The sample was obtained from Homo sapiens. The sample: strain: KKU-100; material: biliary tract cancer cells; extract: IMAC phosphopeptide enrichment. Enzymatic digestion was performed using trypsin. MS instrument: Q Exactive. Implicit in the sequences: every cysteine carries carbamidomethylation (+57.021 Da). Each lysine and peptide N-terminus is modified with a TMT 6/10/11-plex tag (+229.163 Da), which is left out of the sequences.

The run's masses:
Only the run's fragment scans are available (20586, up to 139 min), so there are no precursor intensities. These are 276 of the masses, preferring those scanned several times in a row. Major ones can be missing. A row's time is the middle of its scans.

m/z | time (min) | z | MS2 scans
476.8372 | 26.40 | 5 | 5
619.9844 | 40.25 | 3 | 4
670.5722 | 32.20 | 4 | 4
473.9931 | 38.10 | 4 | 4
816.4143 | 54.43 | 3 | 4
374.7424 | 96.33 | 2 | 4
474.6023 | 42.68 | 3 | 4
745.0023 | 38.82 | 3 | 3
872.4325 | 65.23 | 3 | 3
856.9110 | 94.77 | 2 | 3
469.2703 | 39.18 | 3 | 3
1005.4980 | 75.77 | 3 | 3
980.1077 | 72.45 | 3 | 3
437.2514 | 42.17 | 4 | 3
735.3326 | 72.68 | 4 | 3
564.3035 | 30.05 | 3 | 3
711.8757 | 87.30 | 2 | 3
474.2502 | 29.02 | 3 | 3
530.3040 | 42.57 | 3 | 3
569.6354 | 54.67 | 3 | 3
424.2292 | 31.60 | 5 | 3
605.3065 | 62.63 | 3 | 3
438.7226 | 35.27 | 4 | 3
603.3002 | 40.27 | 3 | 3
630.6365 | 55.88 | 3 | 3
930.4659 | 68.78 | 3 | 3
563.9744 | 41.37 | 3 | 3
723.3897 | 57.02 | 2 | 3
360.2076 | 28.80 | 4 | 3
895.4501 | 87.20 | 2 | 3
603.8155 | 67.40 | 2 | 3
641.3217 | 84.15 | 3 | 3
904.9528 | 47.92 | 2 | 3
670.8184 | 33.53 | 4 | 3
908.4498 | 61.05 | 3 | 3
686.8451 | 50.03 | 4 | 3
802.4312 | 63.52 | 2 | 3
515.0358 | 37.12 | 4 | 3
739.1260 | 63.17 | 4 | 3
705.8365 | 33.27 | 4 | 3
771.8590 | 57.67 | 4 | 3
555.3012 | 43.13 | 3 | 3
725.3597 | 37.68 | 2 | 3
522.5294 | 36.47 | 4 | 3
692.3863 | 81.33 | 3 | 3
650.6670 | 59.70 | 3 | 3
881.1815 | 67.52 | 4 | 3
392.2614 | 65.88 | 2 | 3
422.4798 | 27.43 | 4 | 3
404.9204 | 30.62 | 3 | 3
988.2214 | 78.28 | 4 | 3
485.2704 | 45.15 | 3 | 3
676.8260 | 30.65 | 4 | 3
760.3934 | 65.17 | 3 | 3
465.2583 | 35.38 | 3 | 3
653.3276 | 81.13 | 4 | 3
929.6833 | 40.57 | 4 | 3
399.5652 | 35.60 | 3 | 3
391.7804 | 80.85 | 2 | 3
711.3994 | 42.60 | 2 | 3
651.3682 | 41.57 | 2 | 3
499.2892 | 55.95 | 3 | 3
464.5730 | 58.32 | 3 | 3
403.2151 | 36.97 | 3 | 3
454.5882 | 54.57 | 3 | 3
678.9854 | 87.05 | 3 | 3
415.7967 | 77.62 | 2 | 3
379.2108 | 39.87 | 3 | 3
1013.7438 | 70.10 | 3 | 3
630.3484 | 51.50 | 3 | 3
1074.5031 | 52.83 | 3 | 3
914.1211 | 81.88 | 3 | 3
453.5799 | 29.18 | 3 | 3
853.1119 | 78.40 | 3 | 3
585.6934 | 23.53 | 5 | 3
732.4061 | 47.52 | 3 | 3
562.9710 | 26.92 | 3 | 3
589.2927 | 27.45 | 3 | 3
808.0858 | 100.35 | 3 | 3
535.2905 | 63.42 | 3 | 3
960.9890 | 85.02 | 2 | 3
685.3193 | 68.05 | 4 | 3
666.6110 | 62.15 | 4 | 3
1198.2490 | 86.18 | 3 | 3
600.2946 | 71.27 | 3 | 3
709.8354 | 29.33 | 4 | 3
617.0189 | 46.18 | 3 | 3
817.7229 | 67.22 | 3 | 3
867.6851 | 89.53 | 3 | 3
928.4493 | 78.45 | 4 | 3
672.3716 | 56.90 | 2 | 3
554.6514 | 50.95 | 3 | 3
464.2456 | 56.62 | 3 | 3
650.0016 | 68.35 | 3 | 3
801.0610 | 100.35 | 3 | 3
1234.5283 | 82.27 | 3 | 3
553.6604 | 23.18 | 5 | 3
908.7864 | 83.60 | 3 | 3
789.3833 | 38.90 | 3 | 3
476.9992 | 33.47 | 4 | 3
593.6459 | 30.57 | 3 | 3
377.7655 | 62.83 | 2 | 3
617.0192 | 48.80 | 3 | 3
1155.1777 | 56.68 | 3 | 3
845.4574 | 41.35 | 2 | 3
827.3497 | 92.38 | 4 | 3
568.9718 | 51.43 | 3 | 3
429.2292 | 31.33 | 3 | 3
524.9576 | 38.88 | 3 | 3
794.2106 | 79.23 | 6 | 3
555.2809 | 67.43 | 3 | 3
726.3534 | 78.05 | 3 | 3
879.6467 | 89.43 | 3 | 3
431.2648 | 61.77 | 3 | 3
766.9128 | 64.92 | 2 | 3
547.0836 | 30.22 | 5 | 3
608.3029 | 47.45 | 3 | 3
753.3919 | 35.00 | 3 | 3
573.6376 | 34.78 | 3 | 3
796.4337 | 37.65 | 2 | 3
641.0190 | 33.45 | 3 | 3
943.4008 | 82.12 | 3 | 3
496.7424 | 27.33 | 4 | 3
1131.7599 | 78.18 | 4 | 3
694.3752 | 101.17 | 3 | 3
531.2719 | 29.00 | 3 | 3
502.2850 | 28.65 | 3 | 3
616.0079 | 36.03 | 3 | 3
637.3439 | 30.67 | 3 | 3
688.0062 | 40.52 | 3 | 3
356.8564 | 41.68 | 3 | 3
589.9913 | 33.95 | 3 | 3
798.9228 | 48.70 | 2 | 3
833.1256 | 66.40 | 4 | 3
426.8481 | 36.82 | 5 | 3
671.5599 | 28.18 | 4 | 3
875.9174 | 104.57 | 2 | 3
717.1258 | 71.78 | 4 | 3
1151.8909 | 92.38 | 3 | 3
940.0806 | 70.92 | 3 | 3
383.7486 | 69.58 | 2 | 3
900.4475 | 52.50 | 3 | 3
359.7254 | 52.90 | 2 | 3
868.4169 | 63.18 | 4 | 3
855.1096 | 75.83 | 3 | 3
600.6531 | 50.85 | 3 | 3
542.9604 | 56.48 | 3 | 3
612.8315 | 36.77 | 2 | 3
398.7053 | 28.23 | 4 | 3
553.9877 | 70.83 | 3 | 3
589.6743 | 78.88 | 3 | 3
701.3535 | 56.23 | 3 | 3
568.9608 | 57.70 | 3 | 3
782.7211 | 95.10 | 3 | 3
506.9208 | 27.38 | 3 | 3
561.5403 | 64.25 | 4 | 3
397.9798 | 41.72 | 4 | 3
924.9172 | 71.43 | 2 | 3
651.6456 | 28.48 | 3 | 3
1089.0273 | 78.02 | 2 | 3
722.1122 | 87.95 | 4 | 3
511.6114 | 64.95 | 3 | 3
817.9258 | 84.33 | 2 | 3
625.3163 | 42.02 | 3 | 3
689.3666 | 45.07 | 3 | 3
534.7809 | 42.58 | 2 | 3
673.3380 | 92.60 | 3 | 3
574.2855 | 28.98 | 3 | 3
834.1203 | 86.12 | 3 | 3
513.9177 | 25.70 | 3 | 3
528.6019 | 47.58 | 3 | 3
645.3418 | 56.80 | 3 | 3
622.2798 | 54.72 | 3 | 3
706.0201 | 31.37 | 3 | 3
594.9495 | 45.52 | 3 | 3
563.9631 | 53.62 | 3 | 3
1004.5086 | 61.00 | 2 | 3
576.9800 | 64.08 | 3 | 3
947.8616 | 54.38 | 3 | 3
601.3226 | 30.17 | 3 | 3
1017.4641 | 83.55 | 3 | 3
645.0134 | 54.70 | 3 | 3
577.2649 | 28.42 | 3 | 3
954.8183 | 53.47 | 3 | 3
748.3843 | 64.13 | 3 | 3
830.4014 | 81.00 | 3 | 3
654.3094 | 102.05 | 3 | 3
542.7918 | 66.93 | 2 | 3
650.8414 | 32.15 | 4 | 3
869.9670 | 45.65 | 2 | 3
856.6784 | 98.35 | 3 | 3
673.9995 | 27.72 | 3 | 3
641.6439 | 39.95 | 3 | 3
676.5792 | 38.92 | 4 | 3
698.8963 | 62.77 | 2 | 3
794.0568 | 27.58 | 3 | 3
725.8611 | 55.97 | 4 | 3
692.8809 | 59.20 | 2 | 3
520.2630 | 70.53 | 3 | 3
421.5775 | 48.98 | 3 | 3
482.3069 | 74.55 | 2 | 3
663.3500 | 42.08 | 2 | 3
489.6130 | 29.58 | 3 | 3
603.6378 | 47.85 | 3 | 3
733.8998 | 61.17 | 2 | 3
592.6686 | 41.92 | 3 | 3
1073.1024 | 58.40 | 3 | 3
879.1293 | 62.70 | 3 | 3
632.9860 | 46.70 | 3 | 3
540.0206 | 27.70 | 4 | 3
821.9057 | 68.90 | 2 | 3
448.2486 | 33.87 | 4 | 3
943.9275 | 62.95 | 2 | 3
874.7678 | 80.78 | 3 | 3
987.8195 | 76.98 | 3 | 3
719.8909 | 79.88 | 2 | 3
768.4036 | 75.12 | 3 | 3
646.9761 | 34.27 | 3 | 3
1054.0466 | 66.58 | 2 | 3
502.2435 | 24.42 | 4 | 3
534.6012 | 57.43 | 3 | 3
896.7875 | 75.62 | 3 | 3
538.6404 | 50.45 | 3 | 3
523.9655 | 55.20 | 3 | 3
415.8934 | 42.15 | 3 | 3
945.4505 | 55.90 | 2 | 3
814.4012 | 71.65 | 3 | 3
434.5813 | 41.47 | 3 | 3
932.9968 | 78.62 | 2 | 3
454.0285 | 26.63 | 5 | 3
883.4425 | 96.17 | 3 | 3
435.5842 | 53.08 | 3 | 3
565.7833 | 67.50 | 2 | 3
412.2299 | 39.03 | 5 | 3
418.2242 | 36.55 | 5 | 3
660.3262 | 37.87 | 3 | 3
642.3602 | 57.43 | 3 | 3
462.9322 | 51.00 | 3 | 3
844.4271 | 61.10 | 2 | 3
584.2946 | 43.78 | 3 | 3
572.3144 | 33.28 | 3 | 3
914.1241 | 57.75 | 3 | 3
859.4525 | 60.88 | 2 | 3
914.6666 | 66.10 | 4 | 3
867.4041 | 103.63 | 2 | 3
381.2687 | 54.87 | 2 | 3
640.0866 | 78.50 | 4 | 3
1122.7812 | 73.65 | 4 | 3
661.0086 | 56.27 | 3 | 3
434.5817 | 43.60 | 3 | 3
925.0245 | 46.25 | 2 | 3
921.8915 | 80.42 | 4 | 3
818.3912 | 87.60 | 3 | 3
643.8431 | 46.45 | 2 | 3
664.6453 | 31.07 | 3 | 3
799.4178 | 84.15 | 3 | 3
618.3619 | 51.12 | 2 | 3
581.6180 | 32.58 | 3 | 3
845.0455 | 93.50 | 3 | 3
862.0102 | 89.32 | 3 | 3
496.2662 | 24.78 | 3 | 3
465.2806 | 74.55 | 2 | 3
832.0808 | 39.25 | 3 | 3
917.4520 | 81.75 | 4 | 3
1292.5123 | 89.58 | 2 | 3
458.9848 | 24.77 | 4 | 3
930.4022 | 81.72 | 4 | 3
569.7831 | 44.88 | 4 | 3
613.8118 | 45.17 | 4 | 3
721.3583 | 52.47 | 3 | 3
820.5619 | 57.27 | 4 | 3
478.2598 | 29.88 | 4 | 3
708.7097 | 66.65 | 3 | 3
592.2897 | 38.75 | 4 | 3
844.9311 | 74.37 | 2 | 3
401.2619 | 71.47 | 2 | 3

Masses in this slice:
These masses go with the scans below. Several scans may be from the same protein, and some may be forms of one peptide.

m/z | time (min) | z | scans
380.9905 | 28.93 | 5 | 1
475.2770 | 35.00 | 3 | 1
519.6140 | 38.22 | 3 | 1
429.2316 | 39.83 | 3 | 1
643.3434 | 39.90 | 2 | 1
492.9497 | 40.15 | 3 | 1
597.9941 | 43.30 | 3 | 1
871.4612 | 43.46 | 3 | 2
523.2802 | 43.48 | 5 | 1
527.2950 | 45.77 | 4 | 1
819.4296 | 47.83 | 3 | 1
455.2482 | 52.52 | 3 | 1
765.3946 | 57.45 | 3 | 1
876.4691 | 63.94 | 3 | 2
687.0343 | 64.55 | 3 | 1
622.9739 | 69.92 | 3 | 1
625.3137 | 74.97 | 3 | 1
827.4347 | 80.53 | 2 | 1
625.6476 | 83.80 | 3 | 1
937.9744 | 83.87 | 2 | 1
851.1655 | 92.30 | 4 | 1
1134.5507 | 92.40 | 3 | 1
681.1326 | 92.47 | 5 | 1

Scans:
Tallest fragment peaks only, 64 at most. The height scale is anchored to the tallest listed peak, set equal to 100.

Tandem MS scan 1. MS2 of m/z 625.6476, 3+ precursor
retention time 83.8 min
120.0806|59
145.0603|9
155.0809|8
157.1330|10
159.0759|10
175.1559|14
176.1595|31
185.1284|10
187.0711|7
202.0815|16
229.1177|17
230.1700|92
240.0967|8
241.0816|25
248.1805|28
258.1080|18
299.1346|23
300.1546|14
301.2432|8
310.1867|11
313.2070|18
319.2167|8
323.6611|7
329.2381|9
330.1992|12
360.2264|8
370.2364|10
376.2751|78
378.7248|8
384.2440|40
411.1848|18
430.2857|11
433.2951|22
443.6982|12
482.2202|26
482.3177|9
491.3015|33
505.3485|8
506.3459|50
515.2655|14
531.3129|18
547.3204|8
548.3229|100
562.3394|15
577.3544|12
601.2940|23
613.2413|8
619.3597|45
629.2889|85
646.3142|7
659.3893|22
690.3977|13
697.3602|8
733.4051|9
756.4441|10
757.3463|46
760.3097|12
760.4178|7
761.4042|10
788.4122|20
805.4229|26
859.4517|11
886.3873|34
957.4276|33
What it could be:
* T[Phospho]AFQEALDAAGDK - confident, 99%
Marked peaks: 120.0806: F immonium, 157.1330: int(AL-28), 159.0759: int(DA-28), 185.1284: int(AL), 187.0711: int(DA), 229.1177: int(LD), 230.1700: cleaved tag, 240.0967: int(QE-18), 258.1080: int(QE), 300.1546: int(ALD), 310.1867: y4^2, 376.2751: y1, 384.2440: b2-98, 411.1848: b1, 482.2202: b2, 491.3015: y2, 531.3129: b3-98, 548.3229: y3, 601.2940: a3, 619.3597: y4, 629.2889: b3, 690.3977: y5, 697.3602: y11^2, 757.3463: b4, 788.4122: b5-98, 805.4229: y6, 859.4517: b6-98, 886.3873: b5, 957.4276: b6

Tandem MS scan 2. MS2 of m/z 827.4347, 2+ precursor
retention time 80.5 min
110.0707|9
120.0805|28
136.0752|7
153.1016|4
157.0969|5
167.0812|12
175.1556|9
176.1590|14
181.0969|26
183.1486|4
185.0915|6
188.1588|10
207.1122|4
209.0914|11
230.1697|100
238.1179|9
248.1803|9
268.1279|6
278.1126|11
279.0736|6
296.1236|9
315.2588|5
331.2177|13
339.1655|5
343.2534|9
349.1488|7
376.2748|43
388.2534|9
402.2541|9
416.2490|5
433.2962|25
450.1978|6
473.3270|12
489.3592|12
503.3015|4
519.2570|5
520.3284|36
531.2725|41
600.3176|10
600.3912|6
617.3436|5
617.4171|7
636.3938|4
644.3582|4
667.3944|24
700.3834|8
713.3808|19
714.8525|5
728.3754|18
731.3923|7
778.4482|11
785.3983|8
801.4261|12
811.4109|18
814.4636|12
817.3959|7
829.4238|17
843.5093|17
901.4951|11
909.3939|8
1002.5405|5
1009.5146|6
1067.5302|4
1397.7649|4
What it could be:
* WDLS[Phospho]PEQIK - confident, 99%
Marked peaks: 230.1697: cleaved tag, 376.2748: y1, 388.2534: a1, 416.2490: b1, 489.3592: y2, 531.2725: b2, 600.3912: y3-17, 617.4171: y3, 644.3582: b3, 713.3808: b4-98, 778.4482: precursor-98^2, 843.5093: y5, 1067.5302: b7-98

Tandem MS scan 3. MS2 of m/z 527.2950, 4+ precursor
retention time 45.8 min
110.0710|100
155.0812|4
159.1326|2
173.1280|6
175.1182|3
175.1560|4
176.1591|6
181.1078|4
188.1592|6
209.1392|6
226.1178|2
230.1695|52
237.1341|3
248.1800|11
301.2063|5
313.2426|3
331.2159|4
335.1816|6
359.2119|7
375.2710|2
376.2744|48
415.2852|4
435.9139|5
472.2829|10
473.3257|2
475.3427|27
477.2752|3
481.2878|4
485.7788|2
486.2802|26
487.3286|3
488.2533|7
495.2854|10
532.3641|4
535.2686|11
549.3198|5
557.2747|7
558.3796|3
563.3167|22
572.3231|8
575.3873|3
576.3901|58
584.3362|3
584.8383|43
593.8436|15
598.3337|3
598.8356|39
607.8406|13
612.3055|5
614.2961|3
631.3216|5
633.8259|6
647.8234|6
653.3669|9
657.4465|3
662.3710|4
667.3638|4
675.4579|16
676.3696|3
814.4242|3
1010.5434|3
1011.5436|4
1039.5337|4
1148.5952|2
What it could be:
* EES[Phospho]GKPGAHVTVK - confident, 99%
Marked peaks: 110.0710: H immonium, 155.0812: int(PG), 209.1392: int(HV-28), 226.1178: int(PGA), 230.1695: cleaved tag, 237.1341: int(HV), 331.2159: a1, 359.2119: b1, 376.2744: y1, 415.2852: int(GK), 475.3427: y2, 486.2802: b5-98^2, 488.2533: b2, 535.2686: b5^2, 557.2747: b3-98, 558.3796: y3-18, 563.3167: b7-98^2, 576.3901: y3, 598.8356: b8-98^2, 612.3055: b7^2, 614.2961: b4-98, 647.8234: b8^2, 657.4465: y4-18, 667.3638: b9-98^2, 675.4579: y4

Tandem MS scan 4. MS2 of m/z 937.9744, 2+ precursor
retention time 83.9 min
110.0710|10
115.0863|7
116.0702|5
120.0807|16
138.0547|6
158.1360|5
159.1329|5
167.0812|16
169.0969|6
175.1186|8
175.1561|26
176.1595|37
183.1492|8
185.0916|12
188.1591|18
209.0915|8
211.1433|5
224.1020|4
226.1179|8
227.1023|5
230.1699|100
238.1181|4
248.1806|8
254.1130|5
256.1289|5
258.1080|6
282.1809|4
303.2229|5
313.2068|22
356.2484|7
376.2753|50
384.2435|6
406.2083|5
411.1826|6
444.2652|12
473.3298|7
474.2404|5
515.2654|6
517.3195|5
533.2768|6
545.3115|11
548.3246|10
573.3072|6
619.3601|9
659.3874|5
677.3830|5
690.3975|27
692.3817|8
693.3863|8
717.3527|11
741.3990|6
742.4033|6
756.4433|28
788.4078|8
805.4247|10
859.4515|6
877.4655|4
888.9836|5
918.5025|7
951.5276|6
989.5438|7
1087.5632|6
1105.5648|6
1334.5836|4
Same neutral mass as scan 1, at another charge and at about the same time. The peaks in common include that scan's b1, y1, y3, y4, y5 and y6.
What it could be:
* T[Phospho]AFQEALDAAGDK - fairly confident, 90%
Marked peaks: 120.0807: F immonium, 230.1699: cleaved tag, 258.1080: int(DAA), 376.2753: y1, 384.2435: b2-98, 411.1826: b1, 548.3246: y3, 619.3601: y4, 690.3975: y5, 788.4078: b5-98, 805.4247: y6, 859.4515: b6-98, 888.9836: precursor-98^2, 918.5025: y7, 989.5438: y8, 1087.5632: b8-98

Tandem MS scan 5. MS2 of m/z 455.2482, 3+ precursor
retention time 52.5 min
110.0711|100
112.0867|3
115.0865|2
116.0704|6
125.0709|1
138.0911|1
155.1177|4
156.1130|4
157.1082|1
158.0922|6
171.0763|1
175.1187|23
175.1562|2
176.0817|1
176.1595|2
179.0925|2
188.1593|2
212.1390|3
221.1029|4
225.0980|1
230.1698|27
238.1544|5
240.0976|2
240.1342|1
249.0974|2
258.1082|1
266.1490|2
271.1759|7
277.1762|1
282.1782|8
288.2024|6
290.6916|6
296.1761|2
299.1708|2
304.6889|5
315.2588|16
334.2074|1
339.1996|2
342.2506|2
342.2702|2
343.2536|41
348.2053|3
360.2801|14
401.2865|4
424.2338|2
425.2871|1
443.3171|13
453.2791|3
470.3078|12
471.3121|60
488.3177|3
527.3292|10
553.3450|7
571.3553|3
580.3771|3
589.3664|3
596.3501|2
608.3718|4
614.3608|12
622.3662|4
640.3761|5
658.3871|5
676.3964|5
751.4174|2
What it could be:
* LQHS[Phospho]TSILR - fairly confident, 90%
* LQHST[Phospho]SILR - doubtful, 5%
Marked peaks under the best match: 110.0711: H immonium, 112.0867: R-17 immonium, 157.1082: y1-18, 158.0922: y1-17, 175.1187: y1, 230.1698: cleaved tag, 271.1759: y2-17, 288.2024: y2, 296.1761: b3-17^2, 304.6889: b3^2, 315.2588: a1, 339.1996: b4-98^2, 343.2536: b1, 401.2865: y3, 443.3171: a2, 470.3078: y4-18, 471.3121: b2, 488.3177: y4, 571.3553: y5-18, 580.3771: a3, 589.3664: y5, 608.3718: b3, 658.3871: y6-98

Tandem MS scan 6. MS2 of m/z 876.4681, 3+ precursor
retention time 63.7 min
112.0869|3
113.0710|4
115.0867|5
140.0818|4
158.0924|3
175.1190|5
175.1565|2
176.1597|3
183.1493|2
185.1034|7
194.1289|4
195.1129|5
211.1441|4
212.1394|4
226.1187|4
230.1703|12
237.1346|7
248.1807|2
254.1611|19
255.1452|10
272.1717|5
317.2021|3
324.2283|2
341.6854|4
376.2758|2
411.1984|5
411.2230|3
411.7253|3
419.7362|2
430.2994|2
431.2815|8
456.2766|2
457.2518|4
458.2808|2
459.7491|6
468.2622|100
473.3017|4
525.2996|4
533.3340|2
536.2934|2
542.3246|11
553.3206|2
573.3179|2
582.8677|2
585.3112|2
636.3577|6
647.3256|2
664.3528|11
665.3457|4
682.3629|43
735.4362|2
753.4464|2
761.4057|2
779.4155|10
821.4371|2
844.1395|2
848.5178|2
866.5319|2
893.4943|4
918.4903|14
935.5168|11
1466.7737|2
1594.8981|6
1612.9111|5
What it could be:
* SRSPLLVT[Phospho]VVESDPRPQGQPR - tentative, 60%
* SRS[Phospho]PLLVTVVESDPRPQGQPR - tentative, 40%
Marked peaks under the best match: 112.0869: R-17 immonium, 158.0924: y1-17, 175.1190: y1, 183.1493: int(PL-28), 211.1441: int(PL), 226.1187: int(PQ), 230.1703: cleaved tag, 254.1611: y2-18, 255.1452: y2-17, 272.1717: y2, 317.2021: b1, 324.2283: int(PLL), 341.6854: y6^2, 411.1984: int(PQGQ), 411.2230: y7-17^2, 419.7362: y7^2, 456.2766: b2-17, 457.2518: y4, 459.7491: y8-17^2, 468.2622: y8^2, 473.3017: b2, 533.3340: b8-98^2, 536.2934: int(PRPQG), 542.3246: b3-18, 573.3179: b8-18^2, 582.8677: b9-98^2, 585.3112: y5, 664.3528: int(PRPQGQ), 682.3629: y6, 753.4464: b5-17, 821.4371: y7-17, 866.5319: b6-17, 918.4903: y8-17, 935.5168: y8, 1594.8981: b13-98

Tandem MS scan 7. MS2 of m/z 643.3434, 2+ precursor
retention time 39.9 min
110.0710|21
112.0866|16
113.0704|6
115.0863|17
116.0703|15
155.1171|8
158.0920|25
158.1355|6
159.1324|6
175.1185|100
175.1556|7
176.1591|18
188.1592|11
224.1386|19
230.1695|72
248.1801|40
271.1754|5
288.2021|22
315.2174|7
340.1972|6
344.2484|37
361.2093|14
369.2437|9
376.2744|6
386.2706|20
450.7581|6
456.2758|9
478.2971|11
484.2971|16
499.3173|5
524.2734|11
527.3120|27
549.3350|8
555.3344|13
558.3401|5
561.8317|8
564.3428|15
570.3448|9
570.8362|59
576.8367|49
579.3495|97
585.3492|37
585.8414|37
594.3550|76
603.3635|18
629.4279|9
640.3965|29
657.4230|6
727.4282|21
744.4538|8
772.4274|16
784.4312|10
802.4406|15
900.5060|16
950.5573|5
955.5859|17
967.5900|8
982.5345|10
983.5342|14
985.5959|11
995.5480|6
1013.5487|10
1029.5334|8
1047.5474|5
What it could be:
* RSALSSS[Phospho]LR - fairly confident, 85%
* RSALSS[Phospho]SLR - doubtful, 15%
Marked peaks under the best match: 112.0866: R-17 immonium, 158.0920: y1-17, 175.1185: y1, 230.1695: cleaved tag, 271.1754: y2-17, 288.2021: y2, 386.2706: b1, 450.7581: b7-98^2, 456.2758: b2-17, 527.3120: b3-17, 594.3550: precursor-98^2, 629.4279: a4, 640.3965: b4-17, 657.4230: b4, 727.4282: b5-17, 744.4538: b5, 802.4406: y8-98, 900.5060: b7-98

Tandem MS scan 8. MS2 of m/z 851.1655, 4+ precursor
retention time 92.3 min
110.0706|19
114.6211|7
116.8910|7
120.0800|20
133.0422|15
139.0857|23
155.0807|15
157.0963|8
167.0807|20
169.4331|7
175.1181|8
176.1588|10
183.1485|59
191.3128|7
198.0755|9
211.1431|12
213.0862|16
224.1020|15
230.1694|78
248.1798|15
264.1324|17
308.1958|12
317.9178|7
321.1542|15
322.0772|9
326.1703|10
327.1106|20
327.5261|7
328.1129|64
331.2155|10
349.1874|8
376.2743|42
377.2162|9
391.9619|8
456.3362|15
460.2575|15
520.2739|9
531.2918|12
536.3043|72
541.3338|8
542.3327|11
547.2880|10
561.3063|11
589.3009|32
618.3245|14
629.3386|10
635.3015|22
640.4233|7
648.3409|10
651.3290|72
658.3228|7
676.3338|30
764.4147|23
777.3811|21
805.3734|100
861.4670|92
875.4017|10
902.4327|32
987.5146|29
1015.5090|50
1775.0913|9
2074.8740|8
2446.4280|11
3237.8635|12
What it could be:
* TEESEPLPSCPGS[Phospho]PPLPDDLLPLDCK - leaning, 65%
* TEESEPLPS[Phospho]CPGSPPLPDDLLPLDCK - doubtful, 25%
Marked peaks under the best match: 133.0422: C(cam) immonium, 155.0807: int(PG), 183.1485: int(PL-28), 211.1431: int(PL), 213.0862: int(PD), 230.1694: cleaved tag, 308.1958: int(PLP), 322.0772: int(PGS[Phospho]), 326.1703: y3^2, 328.1129: int(PDD), 331.2155: b1, 376.2743: y1, 460.2575: b2, 520.2739: int(PPLPD), 536.3043: y2, 561.3063: a3, 589.3009: b3, 635.3015: int(PPLPDD), 648.3409: a4, 651.3290: y3, 658.3228: b4-18, 676.3338: b4, 764.4147: y4, 777.3811: a5, 805.3734: b5, 861.4670: y5, 902.4327: b6, 987.5146: a7, 1015.5090: b7

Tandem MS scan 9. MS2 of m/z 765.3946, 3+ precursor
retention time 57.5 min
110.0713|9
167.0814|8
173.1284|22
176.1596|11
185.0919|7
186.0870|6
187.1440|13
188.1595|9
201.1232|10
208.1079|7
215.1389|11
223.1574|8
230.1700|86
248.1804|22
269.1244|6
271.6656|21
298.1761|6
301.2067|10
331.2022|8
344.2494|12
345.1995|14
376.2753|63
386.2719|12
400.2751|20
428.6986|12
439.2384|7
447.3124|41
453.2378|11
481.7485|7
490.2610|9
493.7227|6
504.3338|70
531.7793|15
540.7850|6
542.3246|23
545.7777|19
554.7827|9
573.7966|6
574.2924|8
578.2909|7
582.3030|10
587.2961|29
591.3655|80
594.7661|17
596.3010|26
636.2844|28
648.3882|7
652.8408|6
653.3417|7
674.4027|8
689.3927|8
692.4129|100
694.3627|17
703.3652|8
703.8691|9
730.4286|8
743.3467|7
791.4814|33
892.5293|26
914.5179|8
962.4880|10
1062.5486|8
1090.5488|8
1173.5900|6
What it could be:
* RSS[Phospho]FSEGQTLTVTSGAK - leaning, 70%
* RS[Phospho]SFSEGQTLTVTSGAK - doubtful, 30%
Marked peaks under the best match: 173.1284: int(TV-28), 186.0870: int(GQ), 187.1440: int(TL-28), 201.1232: int(TV), 215.1389: int(TL), 230.1700: cleaved tag, 271.6656: b3-98^2, 345.1995: b4-98^2, 376.2753: y1, 386.2719: b1, 428.6986: b5-18^2, 447.3124: y2, 453.2378: b6-98^2, 481.7485: b7-98^2, 504.3338: y3, 542.3246: b3-98, 545.7777: b8-98^2, 591.3655: y4, 594.7661: b8^2, 596.3010: b9-98^2, 636.2844: b9-18^2, 652.8408: b10-98^2, 653.3417: b10-98^2 isotope, 674.4027: y5-18, 689.3927: b4-98, 692.4129: y5, 703.3652: b11-98^2, 703.8691: b11-98^2 isotope, 743.3467: b11-18^2, 791.4814: y6, 892.5293: y7, 962.4880: b7-98, 1090.5488: b8-98

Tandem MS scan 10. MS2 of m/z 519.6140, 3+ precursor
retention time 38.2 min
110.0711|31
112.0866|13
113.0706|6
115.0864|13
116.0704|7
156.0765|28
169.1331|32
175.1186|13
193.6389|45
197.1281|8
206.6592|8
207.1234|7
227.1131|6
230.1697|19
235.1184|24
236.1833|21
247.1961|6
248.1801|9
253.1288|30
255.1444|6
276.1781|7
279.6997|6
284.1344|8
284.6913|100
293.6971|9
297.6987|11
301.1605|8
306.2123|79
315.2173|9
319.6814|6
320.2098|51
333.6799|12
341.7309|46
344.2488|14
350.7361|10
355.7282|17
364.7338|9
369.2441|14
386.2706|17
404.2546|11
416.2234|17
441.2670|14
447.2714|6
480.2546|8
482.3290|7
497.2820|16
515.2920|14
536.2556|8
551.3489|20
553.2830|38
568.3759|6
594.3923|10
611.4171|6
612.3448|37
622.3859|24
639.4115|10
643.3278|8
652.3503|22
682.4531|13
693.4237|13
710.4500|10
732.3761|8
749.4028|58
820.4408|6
What it could be:
* RIS[Phospho]AAPVGSRPH - confident, 99%
Marked peaks: 110.0711: H immonium, 112.0866: R-17 immonium, 156.0765: y1, 169.1331: int(PV-28), 193.6389: b1^2, 197.1281: int(PV), 230.1697: cleaved tag, 235.1184: y2-18, 253.1288: y2, 284.6913: b3-98^2, 301.1605: int(GSR), 320.2098: b4-98^2, 333.6799: b3^2, 355.7282: b5-98^2, 386.2706: b1, 404.2546: b6-98^2, 482.3290: b2-17, 497.2820: int(PVGSR), 536.2556: y5-17, 553.2830: y5, 568.3759: b3-98, 639.4115: b4-98, 652.3503: y6, 710.4500: b5-98, 732.3761: y7-17, 749.4028: y7, 820.4408: y8

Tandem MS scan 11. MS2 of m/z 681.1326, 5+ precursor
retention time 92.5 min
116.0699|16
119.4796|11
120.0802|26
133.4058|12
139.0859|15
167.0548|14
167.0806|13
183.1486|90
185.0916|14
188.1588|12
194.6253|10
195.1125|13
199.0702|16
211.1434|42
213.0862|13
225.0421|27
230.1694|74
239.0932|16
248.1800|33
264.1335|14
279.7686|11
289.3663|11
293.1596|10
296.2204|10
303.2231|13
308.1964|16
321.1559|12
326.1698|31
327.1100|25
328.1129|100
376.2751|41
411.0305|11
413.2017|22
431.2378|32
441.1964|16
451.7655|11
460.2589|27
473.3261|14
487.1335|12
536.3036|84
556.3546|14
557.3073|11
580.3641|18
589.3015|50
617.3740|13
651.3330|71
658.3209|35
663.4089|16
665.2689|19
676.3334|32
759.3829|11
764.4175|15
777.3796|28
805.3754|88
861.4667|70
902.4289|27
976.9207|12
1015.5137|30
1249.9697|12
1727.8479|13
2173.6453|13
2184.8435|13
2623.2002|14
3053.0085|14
What it could be:
* TEESEPLPSCPGS[Phospho]PPLPDDLLPLDCK - tentative, 55%
* TEESEPLPS[Phospho]CPGSPPLPDDLLPLDCK - doubtful, 35%
Marked peaks under the best match: 230.1694: cleaved tag, 303.2231: a1, 308.1964: int(PLP), 326.1698: y3^2, 328.1129: int(PDD), 376.2751: y1, 431.2378: y5^2, 441.1964: int(LPDD), 460.2589: b2, 536.3036: y2, 589.3015: b3, 651.3330: y3, 658.3209: b4-18, 676.3334: b4, 764.4175: y4, 777.3796: a5, 805.3754: b5, 861.4667: y5, 902.4289: b6, 1015.5137: b7

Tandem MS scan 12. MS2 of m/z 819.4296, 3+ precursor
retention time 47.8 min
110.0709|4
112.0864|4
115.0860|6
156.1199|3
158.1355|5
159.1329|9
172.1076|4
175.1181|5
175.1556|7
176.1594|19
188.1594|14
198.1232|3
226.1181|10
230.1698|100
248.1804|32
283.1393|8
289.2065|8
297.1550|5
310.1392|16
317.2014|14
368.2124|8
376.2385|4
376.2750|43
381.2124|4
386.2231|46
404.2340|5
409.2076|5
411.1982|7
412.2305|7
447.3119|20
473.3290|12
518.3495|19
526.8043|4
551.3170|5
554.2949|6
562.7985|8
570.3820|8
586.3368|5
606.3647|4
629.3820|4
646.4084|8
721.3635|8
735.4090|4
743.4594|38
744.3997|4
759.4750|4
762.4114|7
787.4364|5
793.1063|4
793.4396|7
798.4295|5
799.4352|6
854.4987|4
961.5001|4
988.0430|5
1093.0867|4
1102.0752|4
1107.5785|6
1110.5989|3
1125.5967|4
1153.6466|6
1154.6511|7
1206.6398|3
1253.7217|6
What it could be:
* SSPS[Phospho]ARPPDVPGQQPQAAK - leaning, 70%
* SS[Phospho]PSARPPDVPGQQPQAAK - doubtful, 30%
Marked peaks under the best match: 112.0864: R-17 immonium, 230.1698: cleaved tag, 283.1393: int(PGQ), 289.2065: a1, 297.1550: int(PQA), 310.1392: int(PPD), 317.2014: b1, 376.2385: a2, 376.2750: y1, 386.2231: b2-18, 404.2340: b2, 409.2076: int(PPDV), 411.1982: int(PGQQ), 447.3119: y2, 518.3495: y3, 629.3820: y4-17, 646.4084: y4, 743.4594: y5, 744.3997: b13-98^2, 854.4987: y6-17, 1153.6466: y9, 1154.6511: y9 isotope

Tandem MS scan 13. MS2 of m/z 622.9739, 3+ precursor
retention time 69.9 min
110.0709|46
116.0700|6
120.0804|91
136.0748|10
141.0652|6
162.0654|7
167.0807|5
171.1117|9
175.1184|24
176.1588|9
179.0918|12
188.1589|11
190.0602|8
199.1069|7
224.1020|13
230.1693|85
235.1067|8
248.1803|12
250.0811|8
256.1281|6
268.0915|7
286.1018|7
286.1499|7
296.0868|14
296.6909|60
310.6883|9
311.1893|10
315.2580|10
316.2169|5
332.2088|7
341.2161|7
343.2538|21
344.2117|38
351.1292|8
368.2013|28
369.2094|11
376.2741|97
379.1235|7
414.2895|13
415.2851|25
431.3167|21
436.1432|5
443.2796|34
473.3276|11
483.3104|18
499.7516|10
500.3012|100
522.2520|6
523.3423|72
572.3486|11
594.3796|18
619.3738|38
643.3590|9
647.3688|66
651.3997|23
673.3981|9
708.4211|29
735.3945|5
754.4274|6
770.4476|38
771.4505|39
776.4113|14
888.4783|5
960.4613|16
What it could be:
* NVGFES[Phospho]DTGGAFK - fairly confident, 85%
* NVGFESDT[Phospho]GGAFK - doubtful, 15%
Marked peaks under the best match: 120.0804: F immonium, 230.1693: cleaved tag, 316.2169: a1, 344.2117: b1, 376.2741: y1, 415.2851: a2, 443.2796: b2, 500.3012: b3, 523.3423: y2, 594.3796: y3, 619.3738: a4, 647.3688: b4, 651.3997: y4, 708.4211: y5, 776.4113: b5, 960.4613: b7-98

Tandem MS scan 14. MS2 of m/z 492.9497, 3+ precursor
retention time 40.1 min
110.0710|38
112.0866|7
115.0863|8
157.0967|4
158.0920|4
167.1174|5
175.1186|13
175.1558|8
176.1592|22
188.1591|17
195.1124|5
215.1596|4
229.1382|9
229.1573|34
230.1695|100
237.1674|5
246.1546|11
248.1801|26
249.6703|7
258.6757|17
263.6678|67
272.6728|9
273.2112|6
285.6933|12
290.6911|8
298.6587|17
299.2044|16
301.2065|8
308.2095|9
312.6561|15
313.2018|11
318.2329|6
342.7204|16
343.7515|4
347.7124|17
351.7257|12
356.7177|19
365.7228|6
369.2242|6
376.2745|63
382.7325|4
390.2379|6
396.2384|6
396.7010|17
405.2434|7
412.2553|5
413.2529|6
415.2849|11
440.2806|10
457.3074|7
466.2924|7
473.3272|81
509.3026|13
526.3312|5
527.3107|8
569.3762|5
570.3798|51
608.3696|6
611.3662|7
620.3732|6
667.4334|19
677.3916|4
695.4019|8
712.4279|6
What it could be:
* ARS[Phospho]VSPPPK - fairly confident, 85%
* ARSVS[Phospho]PPPK - doubtful, 10%
Marked peaks under the best match: 112.0866: R-17 immonium, 167.1174: int(PP-28), 195.1124: int(PP), 229.1573: b2^2, 230.1695: cleaved tag, 237.1674: y2^2, 263.6678: b3-98^2, 273.2112: a1, 285.6933: y3^2, 301.2065: b1, 312.6561: b3^2, 313.2018: b4-98^2, 356.7177: b5-98^2, 369.2242: y5-17^2, 376.2745: y1, 396.7010: b5-18^2, 405.2434: b6-98^2, 440.2806: b2-17, 457.3074: b2, 473.3272: y2, 526.3312: b3-98, 570.3798: y3, 667.4334: y4, 712.4279: b5-98

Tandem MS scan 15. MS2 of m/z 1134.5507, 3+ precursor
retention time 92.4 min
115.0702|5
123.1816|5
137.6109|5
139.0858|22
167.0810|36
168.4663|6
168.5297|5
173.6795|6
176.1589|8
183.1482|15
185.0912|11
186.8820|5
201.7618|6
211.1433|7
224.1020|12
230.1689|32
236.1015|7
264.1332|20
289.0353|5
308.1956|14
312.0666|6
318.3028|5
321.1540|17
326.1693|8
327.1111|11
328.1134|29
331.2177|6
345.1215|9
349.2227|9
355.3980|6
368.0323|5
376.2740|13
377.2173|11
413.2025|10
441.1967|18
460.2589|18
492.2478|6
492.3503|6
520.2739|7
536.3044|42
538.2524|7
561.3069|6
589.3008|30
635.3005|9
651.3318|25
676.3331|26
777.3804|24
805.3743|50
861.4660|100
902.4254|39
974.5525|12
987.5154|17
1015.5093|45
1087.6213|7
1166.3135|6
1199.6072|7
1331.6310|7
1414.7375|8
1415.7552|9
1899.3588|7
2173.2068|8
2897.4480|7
What it could be:
* TEESEPLPSCPGS[Phospho]PPLPDDLLPLDCK - fairly confident, 95%
Marked peaks: 167.0810: int(PS-18), 183.1482: int(PL-28), 185.0912: int(PS), 211.1433: int(PL), 230.1689: cleaved tag, 308.1956: int(PLP), 326.1693: y3^2, 327.1111: int(PSC-18), 328.1134: int(PDD), 331.2177: b1, 345.1215: int(PSC), 376.2740: y1, 441.1967: int(LPDD), 460.2589: b2, 520.2739: int(PPLPD), 536.3044: y2, 538.2524: int(PLPDD), 561.3069: a3, 589.3008: b3, 635.3005: int(PPLPDD), 651.3318: y3, 676.3331: b4, 777.3804: a5, 805.3743: b5, 861.4660: y5, 902.4254: b6, 974.5525: y6, 987.5154: a7, 1015.5093: b7, 1414.7375: y10

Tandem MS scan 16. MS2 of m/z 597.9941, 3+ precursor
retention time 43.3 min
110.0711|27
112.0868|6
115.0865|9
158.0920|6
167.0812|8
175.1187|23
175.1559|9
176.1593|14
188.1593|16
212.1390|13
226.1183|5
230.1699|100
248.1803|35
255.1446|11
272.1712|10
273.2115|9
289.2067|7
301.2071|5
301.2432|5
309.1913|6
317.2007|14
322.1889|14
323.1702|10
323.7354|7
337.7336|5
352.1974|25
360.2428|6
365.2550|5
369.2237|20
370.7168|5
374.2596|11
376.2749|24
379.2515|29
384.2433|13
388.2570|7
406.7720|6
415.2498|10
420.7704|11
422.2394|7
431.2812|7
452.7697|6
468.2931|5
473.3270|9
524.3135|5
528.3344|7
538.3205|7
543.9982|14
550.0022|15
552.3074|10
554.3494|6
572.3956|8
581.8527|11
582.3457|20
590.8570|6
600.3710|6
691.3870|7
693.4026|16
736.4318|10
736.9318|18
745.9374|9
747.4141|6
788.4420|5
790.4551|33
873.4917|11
What it could be:
* SKT[Phospho]M[Oxidation]PPQVPPR - fairly confident, 95%
Marked peaks: 112.0868: R-17 immonium, 158.0920: y1-17, 175.1187: y1, 230.1699: cleaved tag, 255.1446: y2-17, 272.1712: y2, 289.2067: a1, 317.2007: b1, 323.1702: int(PPQ), 337.7336: b2^2, 352.1974: y3-17, 369.2237: y3, 379.2515: b3-98^2, 422.2394: int(PPQV), 452.7697: b4-98^2, 468.2931: y4, 693.4026: y6, 790.4551: y7, 873.4917: y8-64

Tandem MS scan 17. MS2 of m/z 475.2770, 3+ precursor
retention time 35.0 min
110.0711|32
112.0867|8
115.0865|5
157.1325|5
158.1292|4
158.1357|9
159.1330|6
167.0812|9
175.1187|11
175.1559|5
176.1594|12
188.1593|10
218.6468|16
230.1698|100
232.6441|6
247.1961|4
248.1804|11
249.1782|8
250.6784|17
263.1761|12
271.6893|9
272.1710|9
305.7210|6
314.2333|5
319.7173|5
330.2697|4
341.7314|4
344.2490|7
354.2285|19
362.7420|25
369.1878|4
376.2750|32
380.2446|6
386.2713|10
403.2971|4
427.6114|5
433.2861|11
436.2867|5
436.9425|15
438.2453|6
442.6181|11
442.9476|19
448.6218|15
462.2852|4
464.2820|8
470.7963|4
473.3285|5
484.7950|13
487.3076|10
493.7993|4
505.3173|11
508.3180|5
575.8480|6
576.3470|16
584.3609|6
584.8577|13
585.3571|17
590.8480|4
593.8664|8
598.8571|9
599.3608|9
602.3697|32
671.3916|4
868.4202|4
What it could be:
* RRLS[Phospho]PEK - confident, 99%
Marked peaks: 112.0867: R-17 immonium, 230.1698: cleaved tag, 263.1761: b2-17^2, 271.6893: b2^2, 319.7173: b3-17^2, 362.7420: b4-98^2, 376.2750: y1, 386.2713: b1, 442.6181: precursor-98^3, 470.7963: y6-98^2, 487.3076: y2-18, 505.3173: y2, 584.3609: y3-18, 602.3697: y3, 671.3916: y4-98

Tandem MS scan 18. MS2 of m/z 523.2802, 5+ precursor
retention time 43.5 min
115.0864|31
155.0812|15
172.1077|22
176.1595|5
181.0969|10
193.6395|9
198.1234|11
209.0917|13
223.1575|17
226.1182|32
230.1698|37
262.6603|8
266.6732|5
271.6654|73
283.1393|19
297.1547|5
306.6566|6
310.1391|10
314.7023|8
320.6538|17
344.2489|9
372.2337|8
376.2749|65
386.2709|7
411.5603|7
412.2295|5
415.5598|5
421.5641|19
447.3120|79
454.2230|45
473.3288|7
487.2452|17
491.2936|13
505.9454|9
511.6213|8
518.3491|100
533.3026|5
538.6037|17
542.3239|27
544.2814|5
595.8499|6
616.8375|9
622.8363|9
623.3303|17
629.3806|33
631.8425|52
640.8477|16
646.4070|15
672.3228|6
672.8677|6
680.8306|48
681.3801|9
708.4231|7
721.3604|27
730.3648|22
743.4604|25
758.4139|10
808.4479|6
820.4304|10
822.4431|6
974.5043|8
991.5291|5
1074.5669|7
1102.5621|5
What it could be:
* RSS[Phospho]PSARPPDVPGQQPQAAK - fairly confident, 85%
* RS[Phospho]SPSARPPDVPGQQPQAAK - doubtful, 10%
Marked peaks under the best match: 155.0812: int(PG), 193.6395: b1^2, 198.1234: int(QP-28), 226.1182: int(QP), 230.1698: cleaved tag, 271.6654: b3-98^2, 283.1393: int(PGQ), 297.1547: int(PQA), 310.1391: int(PPD), 320.6538: b3^2, 372.2337: y5^2, 376.2749: y1, 386.2709: b1, 412.2295: int(PSAR), 447.3120: y2, 454.2230: b10^3, 487.2452: b11^3, 518.3491: y3, 538.6037: b13^3, 542.3239: b3-98, 629.3806: y4-17, 631.8425: b10-98^2, 646.4070: y4, 672.3228: b10-17^2, 680.8306: b10^2, 681.3801: b11-98^2, 721.3604: b11-18^2, 730.3648: b11^2, 743.4604: y5, 758.4139: b13-98^2, 822.4431: b14-98^2

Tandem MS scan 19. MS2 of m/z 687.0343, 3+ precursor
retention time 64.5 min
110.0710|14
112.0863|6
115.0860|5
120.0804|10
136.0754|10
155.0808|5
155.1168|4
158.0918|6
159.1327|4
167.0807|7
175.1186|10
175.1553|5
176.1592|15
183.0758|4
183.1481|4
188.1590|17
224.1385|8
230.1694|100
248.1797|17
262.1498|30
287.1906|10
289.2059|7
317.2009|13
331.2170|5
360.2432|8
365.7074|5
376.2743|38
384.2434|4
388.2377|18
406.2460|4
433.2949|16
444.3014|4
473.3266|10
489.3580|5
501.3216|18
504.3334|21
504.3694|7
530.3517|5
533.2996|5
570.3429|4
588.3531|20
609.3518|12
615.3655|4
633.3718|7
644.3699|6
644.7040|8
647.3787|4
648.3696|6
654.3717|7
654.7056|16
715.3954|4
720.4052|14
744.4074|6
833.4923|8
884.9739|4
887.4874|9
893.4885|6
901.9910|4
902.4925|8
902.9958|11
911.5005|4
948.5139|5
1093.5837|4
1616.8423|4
What it could be:
* SALSSS[Phospho]LRDLSEAGK - leaning, 75%
* SALSS[Phospho]SLRDLSEAGK - doubtful, 25%
Marked peaks under the best match: 112.0863: R-17 immonium, 230.1694: cleaved tag, 289.2059: a1, 317.2009: b1, 360.2432: a2, 376.2743: y1, 388.2377: b2, 433.2949: y2, 473.3266: a3, 501.3216: b3, 504.3334: y3, 570.3429: b4-18, 588.3531: b4, 609.3518: y9^2, 615.3655: y4-18, 633.3718: y4, 654.3717: precursor-98^3, 654.7056: precursor-98^3 isotope, 720.4052: y5, 744.4074: b6-98, 833.4923: y6, 948.5139: y7

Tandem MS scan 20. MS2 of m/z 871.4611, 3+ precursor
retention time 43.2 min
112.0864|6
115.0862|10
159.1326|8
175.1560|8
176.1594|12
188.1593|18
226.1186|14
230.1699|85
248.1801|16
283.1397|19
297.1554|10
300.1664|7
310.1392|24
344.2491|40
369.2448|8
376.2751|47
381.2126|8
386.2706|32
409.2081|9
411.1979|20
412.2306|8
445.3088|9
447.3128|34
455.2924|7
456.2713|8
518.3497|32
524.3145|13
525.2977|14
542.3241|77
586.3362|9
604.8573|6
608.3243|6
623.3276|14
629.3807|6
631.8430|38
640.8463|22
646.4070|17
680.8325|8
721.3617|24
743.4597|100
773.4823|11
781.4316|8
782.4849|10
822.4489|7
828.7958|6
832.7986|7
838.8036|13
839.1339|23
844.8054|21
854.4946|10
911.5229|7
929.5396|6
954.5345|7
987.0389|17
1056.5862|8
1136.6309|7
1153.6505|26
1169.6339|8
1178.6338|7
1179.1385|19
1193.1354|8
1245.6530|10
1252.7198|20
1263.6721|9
The same neutral mass as scan 18, at another charge and at about the same time. Shared peaks include that scan's b1, b10^2, y1, y2, y3, y4 and y5.
What it could be:
* RSS[Phospho]PSARPPDVPGQQPQAAK - fairly confident, 90%
Marked peaks: 112.0864: R-17 immonium, 226.1186: int(QP), 230.1699: cleaved tag, 283.1397: int(PGQ), 297.1554: int(PQA), 310.1392: int(PPD), 376.2751: y1, 386.2706: b1, 409.2081: int(PPDV), 411.1979: int(PGQQ), 412.2306: int(PSAR), 445.3088: a2, 447.3128: y2, 455.2924: b2-18, 456.2713: b2-17, 518.3497: y3, 542.3241: b3-98, 629.3807: y4-17, 631.8430: b10-98^2, 646.4070: y4, 680.8325: b10^2, 721.3617: b11-18^2, 743.4597: y5, 781.4316: y13^2, 822.4489: b14-98^2, 838.8036: precursor-98^3, 839.1339: precursor-98^3 isotope, 854.4946: y6-17, 987.0389: y17^2, 1136.6309: y9-17, 1153.6505: y9, 1252.7198: y10

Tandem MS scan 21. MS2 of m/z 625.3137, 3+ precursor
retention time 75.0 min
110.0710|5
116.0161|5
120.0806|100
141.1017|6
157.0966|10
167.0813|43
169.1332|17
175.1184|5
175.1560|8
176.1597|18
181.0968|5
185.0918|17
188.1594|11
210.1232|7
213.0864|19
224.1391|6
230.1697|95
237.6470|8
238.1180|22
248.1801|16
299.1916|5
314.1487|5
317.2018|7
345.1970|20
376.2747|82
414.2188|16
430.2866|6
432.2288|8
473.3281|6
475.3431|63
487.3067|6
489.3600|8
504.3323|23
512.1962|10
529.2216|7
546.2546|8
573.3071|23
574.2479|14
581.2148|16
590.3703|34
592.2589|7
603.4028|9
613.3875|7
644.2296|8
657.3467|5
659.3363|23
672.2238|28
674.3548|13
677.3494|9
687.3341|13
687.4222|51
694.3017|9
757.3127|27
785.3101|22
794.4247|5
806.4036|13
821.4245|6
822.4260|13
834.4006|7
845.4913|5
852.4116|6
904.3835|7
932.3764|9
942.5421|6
What it could be:
* S[Phospho]DCIFPSAPDVK - confident, 99%
Marked peaks: 120.0806: F immonium, 157.0966: int(PS-28), 167.0813: int(PS-18), 185.0918: int(PS), 213.0864: int(PD), 230.1697: cleaved tag, 376.2747: y1, 414.2188: b2-98, 475.3431: y2, 512.1962: b2, 574.2479: b3-98, 590.3703: y3, 644.2296: a3, 672.2238: b3, 687.3341: b4-98, 687.4222: y4, 757.3127: a4, 785.3101: b4, 834.4006: b5-98, 845.4913: y6, 904.3835: a5, 932.3764: b5, 942.5421: y7

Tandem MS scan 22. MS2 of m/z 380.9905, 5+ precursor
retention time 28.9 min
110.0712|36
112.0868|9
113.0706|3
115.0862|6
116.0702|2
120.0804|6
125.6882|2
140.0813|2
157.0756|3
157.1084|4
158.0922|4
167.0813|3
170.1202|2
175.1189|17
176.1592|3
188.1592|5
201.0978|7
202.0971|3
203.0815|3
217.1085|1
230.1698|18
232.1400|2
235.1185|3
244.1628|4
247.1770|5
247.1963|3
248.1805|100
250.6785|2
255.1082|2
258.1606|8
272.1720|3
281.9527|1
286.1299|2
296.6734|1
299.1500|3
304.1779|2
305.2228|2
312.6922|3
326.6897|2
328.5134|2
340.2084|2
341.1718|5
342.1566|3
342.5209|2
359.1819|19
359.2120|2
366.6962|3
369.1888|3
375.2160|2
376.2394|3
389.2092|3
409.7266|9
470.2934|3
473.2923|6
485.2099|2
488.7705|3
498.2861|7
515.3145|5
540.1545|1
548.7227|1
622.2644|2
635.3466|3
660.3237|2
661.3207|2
What it could be: no confident match

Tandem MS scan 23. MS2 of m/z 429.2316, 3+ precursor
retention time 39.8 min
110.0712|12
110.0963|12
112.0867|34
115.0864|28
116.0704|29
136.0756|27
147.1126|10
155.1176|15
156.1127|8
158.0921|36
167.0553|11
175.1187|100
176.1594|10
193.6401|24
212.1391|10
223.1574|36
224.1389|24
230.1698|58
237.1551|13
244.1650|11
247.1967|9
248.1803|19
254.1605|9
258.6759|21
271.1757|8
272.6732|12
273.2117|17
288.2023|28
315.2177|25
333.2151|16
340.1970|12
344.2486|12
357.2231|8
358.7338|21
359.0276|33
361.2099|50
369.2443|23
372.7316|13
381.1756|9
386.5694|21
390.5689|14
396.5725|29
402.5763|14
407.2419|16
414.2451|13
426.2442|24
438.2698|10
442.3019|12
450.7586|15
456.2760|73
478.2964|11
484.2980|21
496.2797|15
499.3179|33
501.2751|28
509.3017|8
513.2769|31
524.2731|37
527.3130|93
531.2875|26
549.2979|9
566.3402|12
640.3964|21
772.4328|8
What it could be:
* RSALSS[Phospho]SLR - tentative, 45%
* RSALSSS[Phospho]LR - tentative, 45%
* RSALS[Phospho]SSLR - doubtful, 5%
Marked peaks under the best match: 112.0867: R-17 immonium, 158.0921: y1-17, 175.1187: y1, 193.6401: b1^2, 230.1698: cleaved tag, 237.1551: b2^2, 271.1757: y2-17, 272.6732: b3^2, 288.2023: y2, 357.2231: y3-18, 372.7316: b5^2, 396.5725: precursor-98^3, 407.2419: b6-98^2, 450.7586: b7-98^2, 456.2760: b2-17, 527.3130: b3-17, 531.2875: y5-98, 640.3964: b4-17

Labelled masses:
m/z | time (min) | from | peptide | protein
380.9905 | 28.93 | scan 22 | unlabelled | -
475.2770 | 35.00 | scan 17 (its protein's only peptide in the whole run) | RRLS[Phospho]PEK | KIF13B (rests on one peptide)
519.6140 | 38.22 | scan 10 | RIS[Phospho]AAPVGSRPH | PIK3C2B
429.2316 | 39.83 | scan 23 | RSALSS[Phospho]SLR (site uncertain) | IQSEC1
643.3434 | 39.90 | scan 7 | RSALSSS[Phospho]LR (site uncertain) | IQSEC1
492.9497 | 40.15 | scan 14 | ARS[Phospho]VSPPPK (site uncertain) | SRSF6
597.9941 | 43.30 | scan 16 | SKT[Phospho]M[Oxidation]PPQVPPR | PIK3C2B
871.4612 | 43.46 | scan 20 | RSS[Phospho]PSARPPDVPGQQPQAAK | ZFP91
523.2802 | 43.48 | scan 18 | RSS[Phospho]PSARPPDVPGQQPQAAK (site uncertain) | ZFP91
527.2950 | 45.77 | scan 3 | EES[Phospho]GKPGAHVTVK | HNRNPA2B1
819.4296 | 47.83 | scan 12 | SSPS[Phospho]ARPPDVPGQQPQAAK (site uncertain) | ZFP91
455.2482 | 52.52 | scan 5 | LQHS[Phospho]TSILR (site uncertain) | IQSEC1
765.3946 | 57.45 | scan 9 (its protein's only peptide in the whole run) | RSS[Phospho]FSEGQTLTVTSGAK (site uncertain) | RUBCN (rests on one peptide)
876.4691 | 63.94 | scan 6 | SRSPLLVT[Phospho]VVESDPRPQGQPR (site uncertain) | TASOR2
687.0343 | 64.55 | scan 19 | SALSSS[Phospho]LRDLSEAGK (site uncertain) | IQSEC1
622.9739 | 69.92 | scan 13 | NVGFES[Phospho]DTGGAFK (site uncertain) | NUP50
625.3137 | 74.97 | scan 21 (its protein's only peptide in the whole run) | S[Phospho]DCIFPSAPDVK | STRAP (rests on one peptide)
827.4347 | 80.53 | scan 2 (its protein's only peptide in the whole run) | WDLS[Phospho]PEQIK | NLN (rests on one peptide)
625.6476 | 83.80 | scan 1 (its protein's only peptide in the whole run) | T[Phospho]AFQEALDAAGDK | TXN (rests on one peptide)
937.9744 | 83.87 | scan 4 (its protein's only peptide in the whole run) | T[Phospho]AFQEALDAAGDK | TXN (rests on one peptide)
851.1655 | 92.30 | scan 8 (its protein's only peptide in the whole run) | TEESEPLPSCPGS[Phospho]PPLPDDLLPLDCK (site uncertain) | SUPT7L (rests on one peptide)
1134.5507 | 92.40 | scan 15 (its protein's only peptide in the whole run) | TEESEPLPSCPGS[Phospho]PPLPDDLLPLDCK | SUPT7L (rests on one peptide)
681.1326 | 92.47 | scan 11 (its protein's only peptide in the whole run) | TEESEPLPSCPGS[Phospho]PPLPDDLLPLDCK (site uncertain) | SUPT7L (rests on one peptide)

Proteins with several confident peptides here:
- Scans 5, 7, 19 and 23: 3 peptides of IQ motif and SEC7 domain-containing protein 1 (IQSEC1, Q6DN90). These scans cover residues 84-92 and 919-934 of its 963 residues.
- Scans 10 and 16: 2 peptides of Phosphatidylinositol 4-phosphate 3-kinase C2 domain-containing subunit beta (PIK3C2B, O00750). These scans cover residues 277-287 and 306-317 of its 1634 residues.
- Scans 12, 18 and 20: 2 peptides of E3 ubiquitin-protein ligase ZFP91 (ZFP91, Q96JP5). These scans cover residues 81-100 of its 570 residues.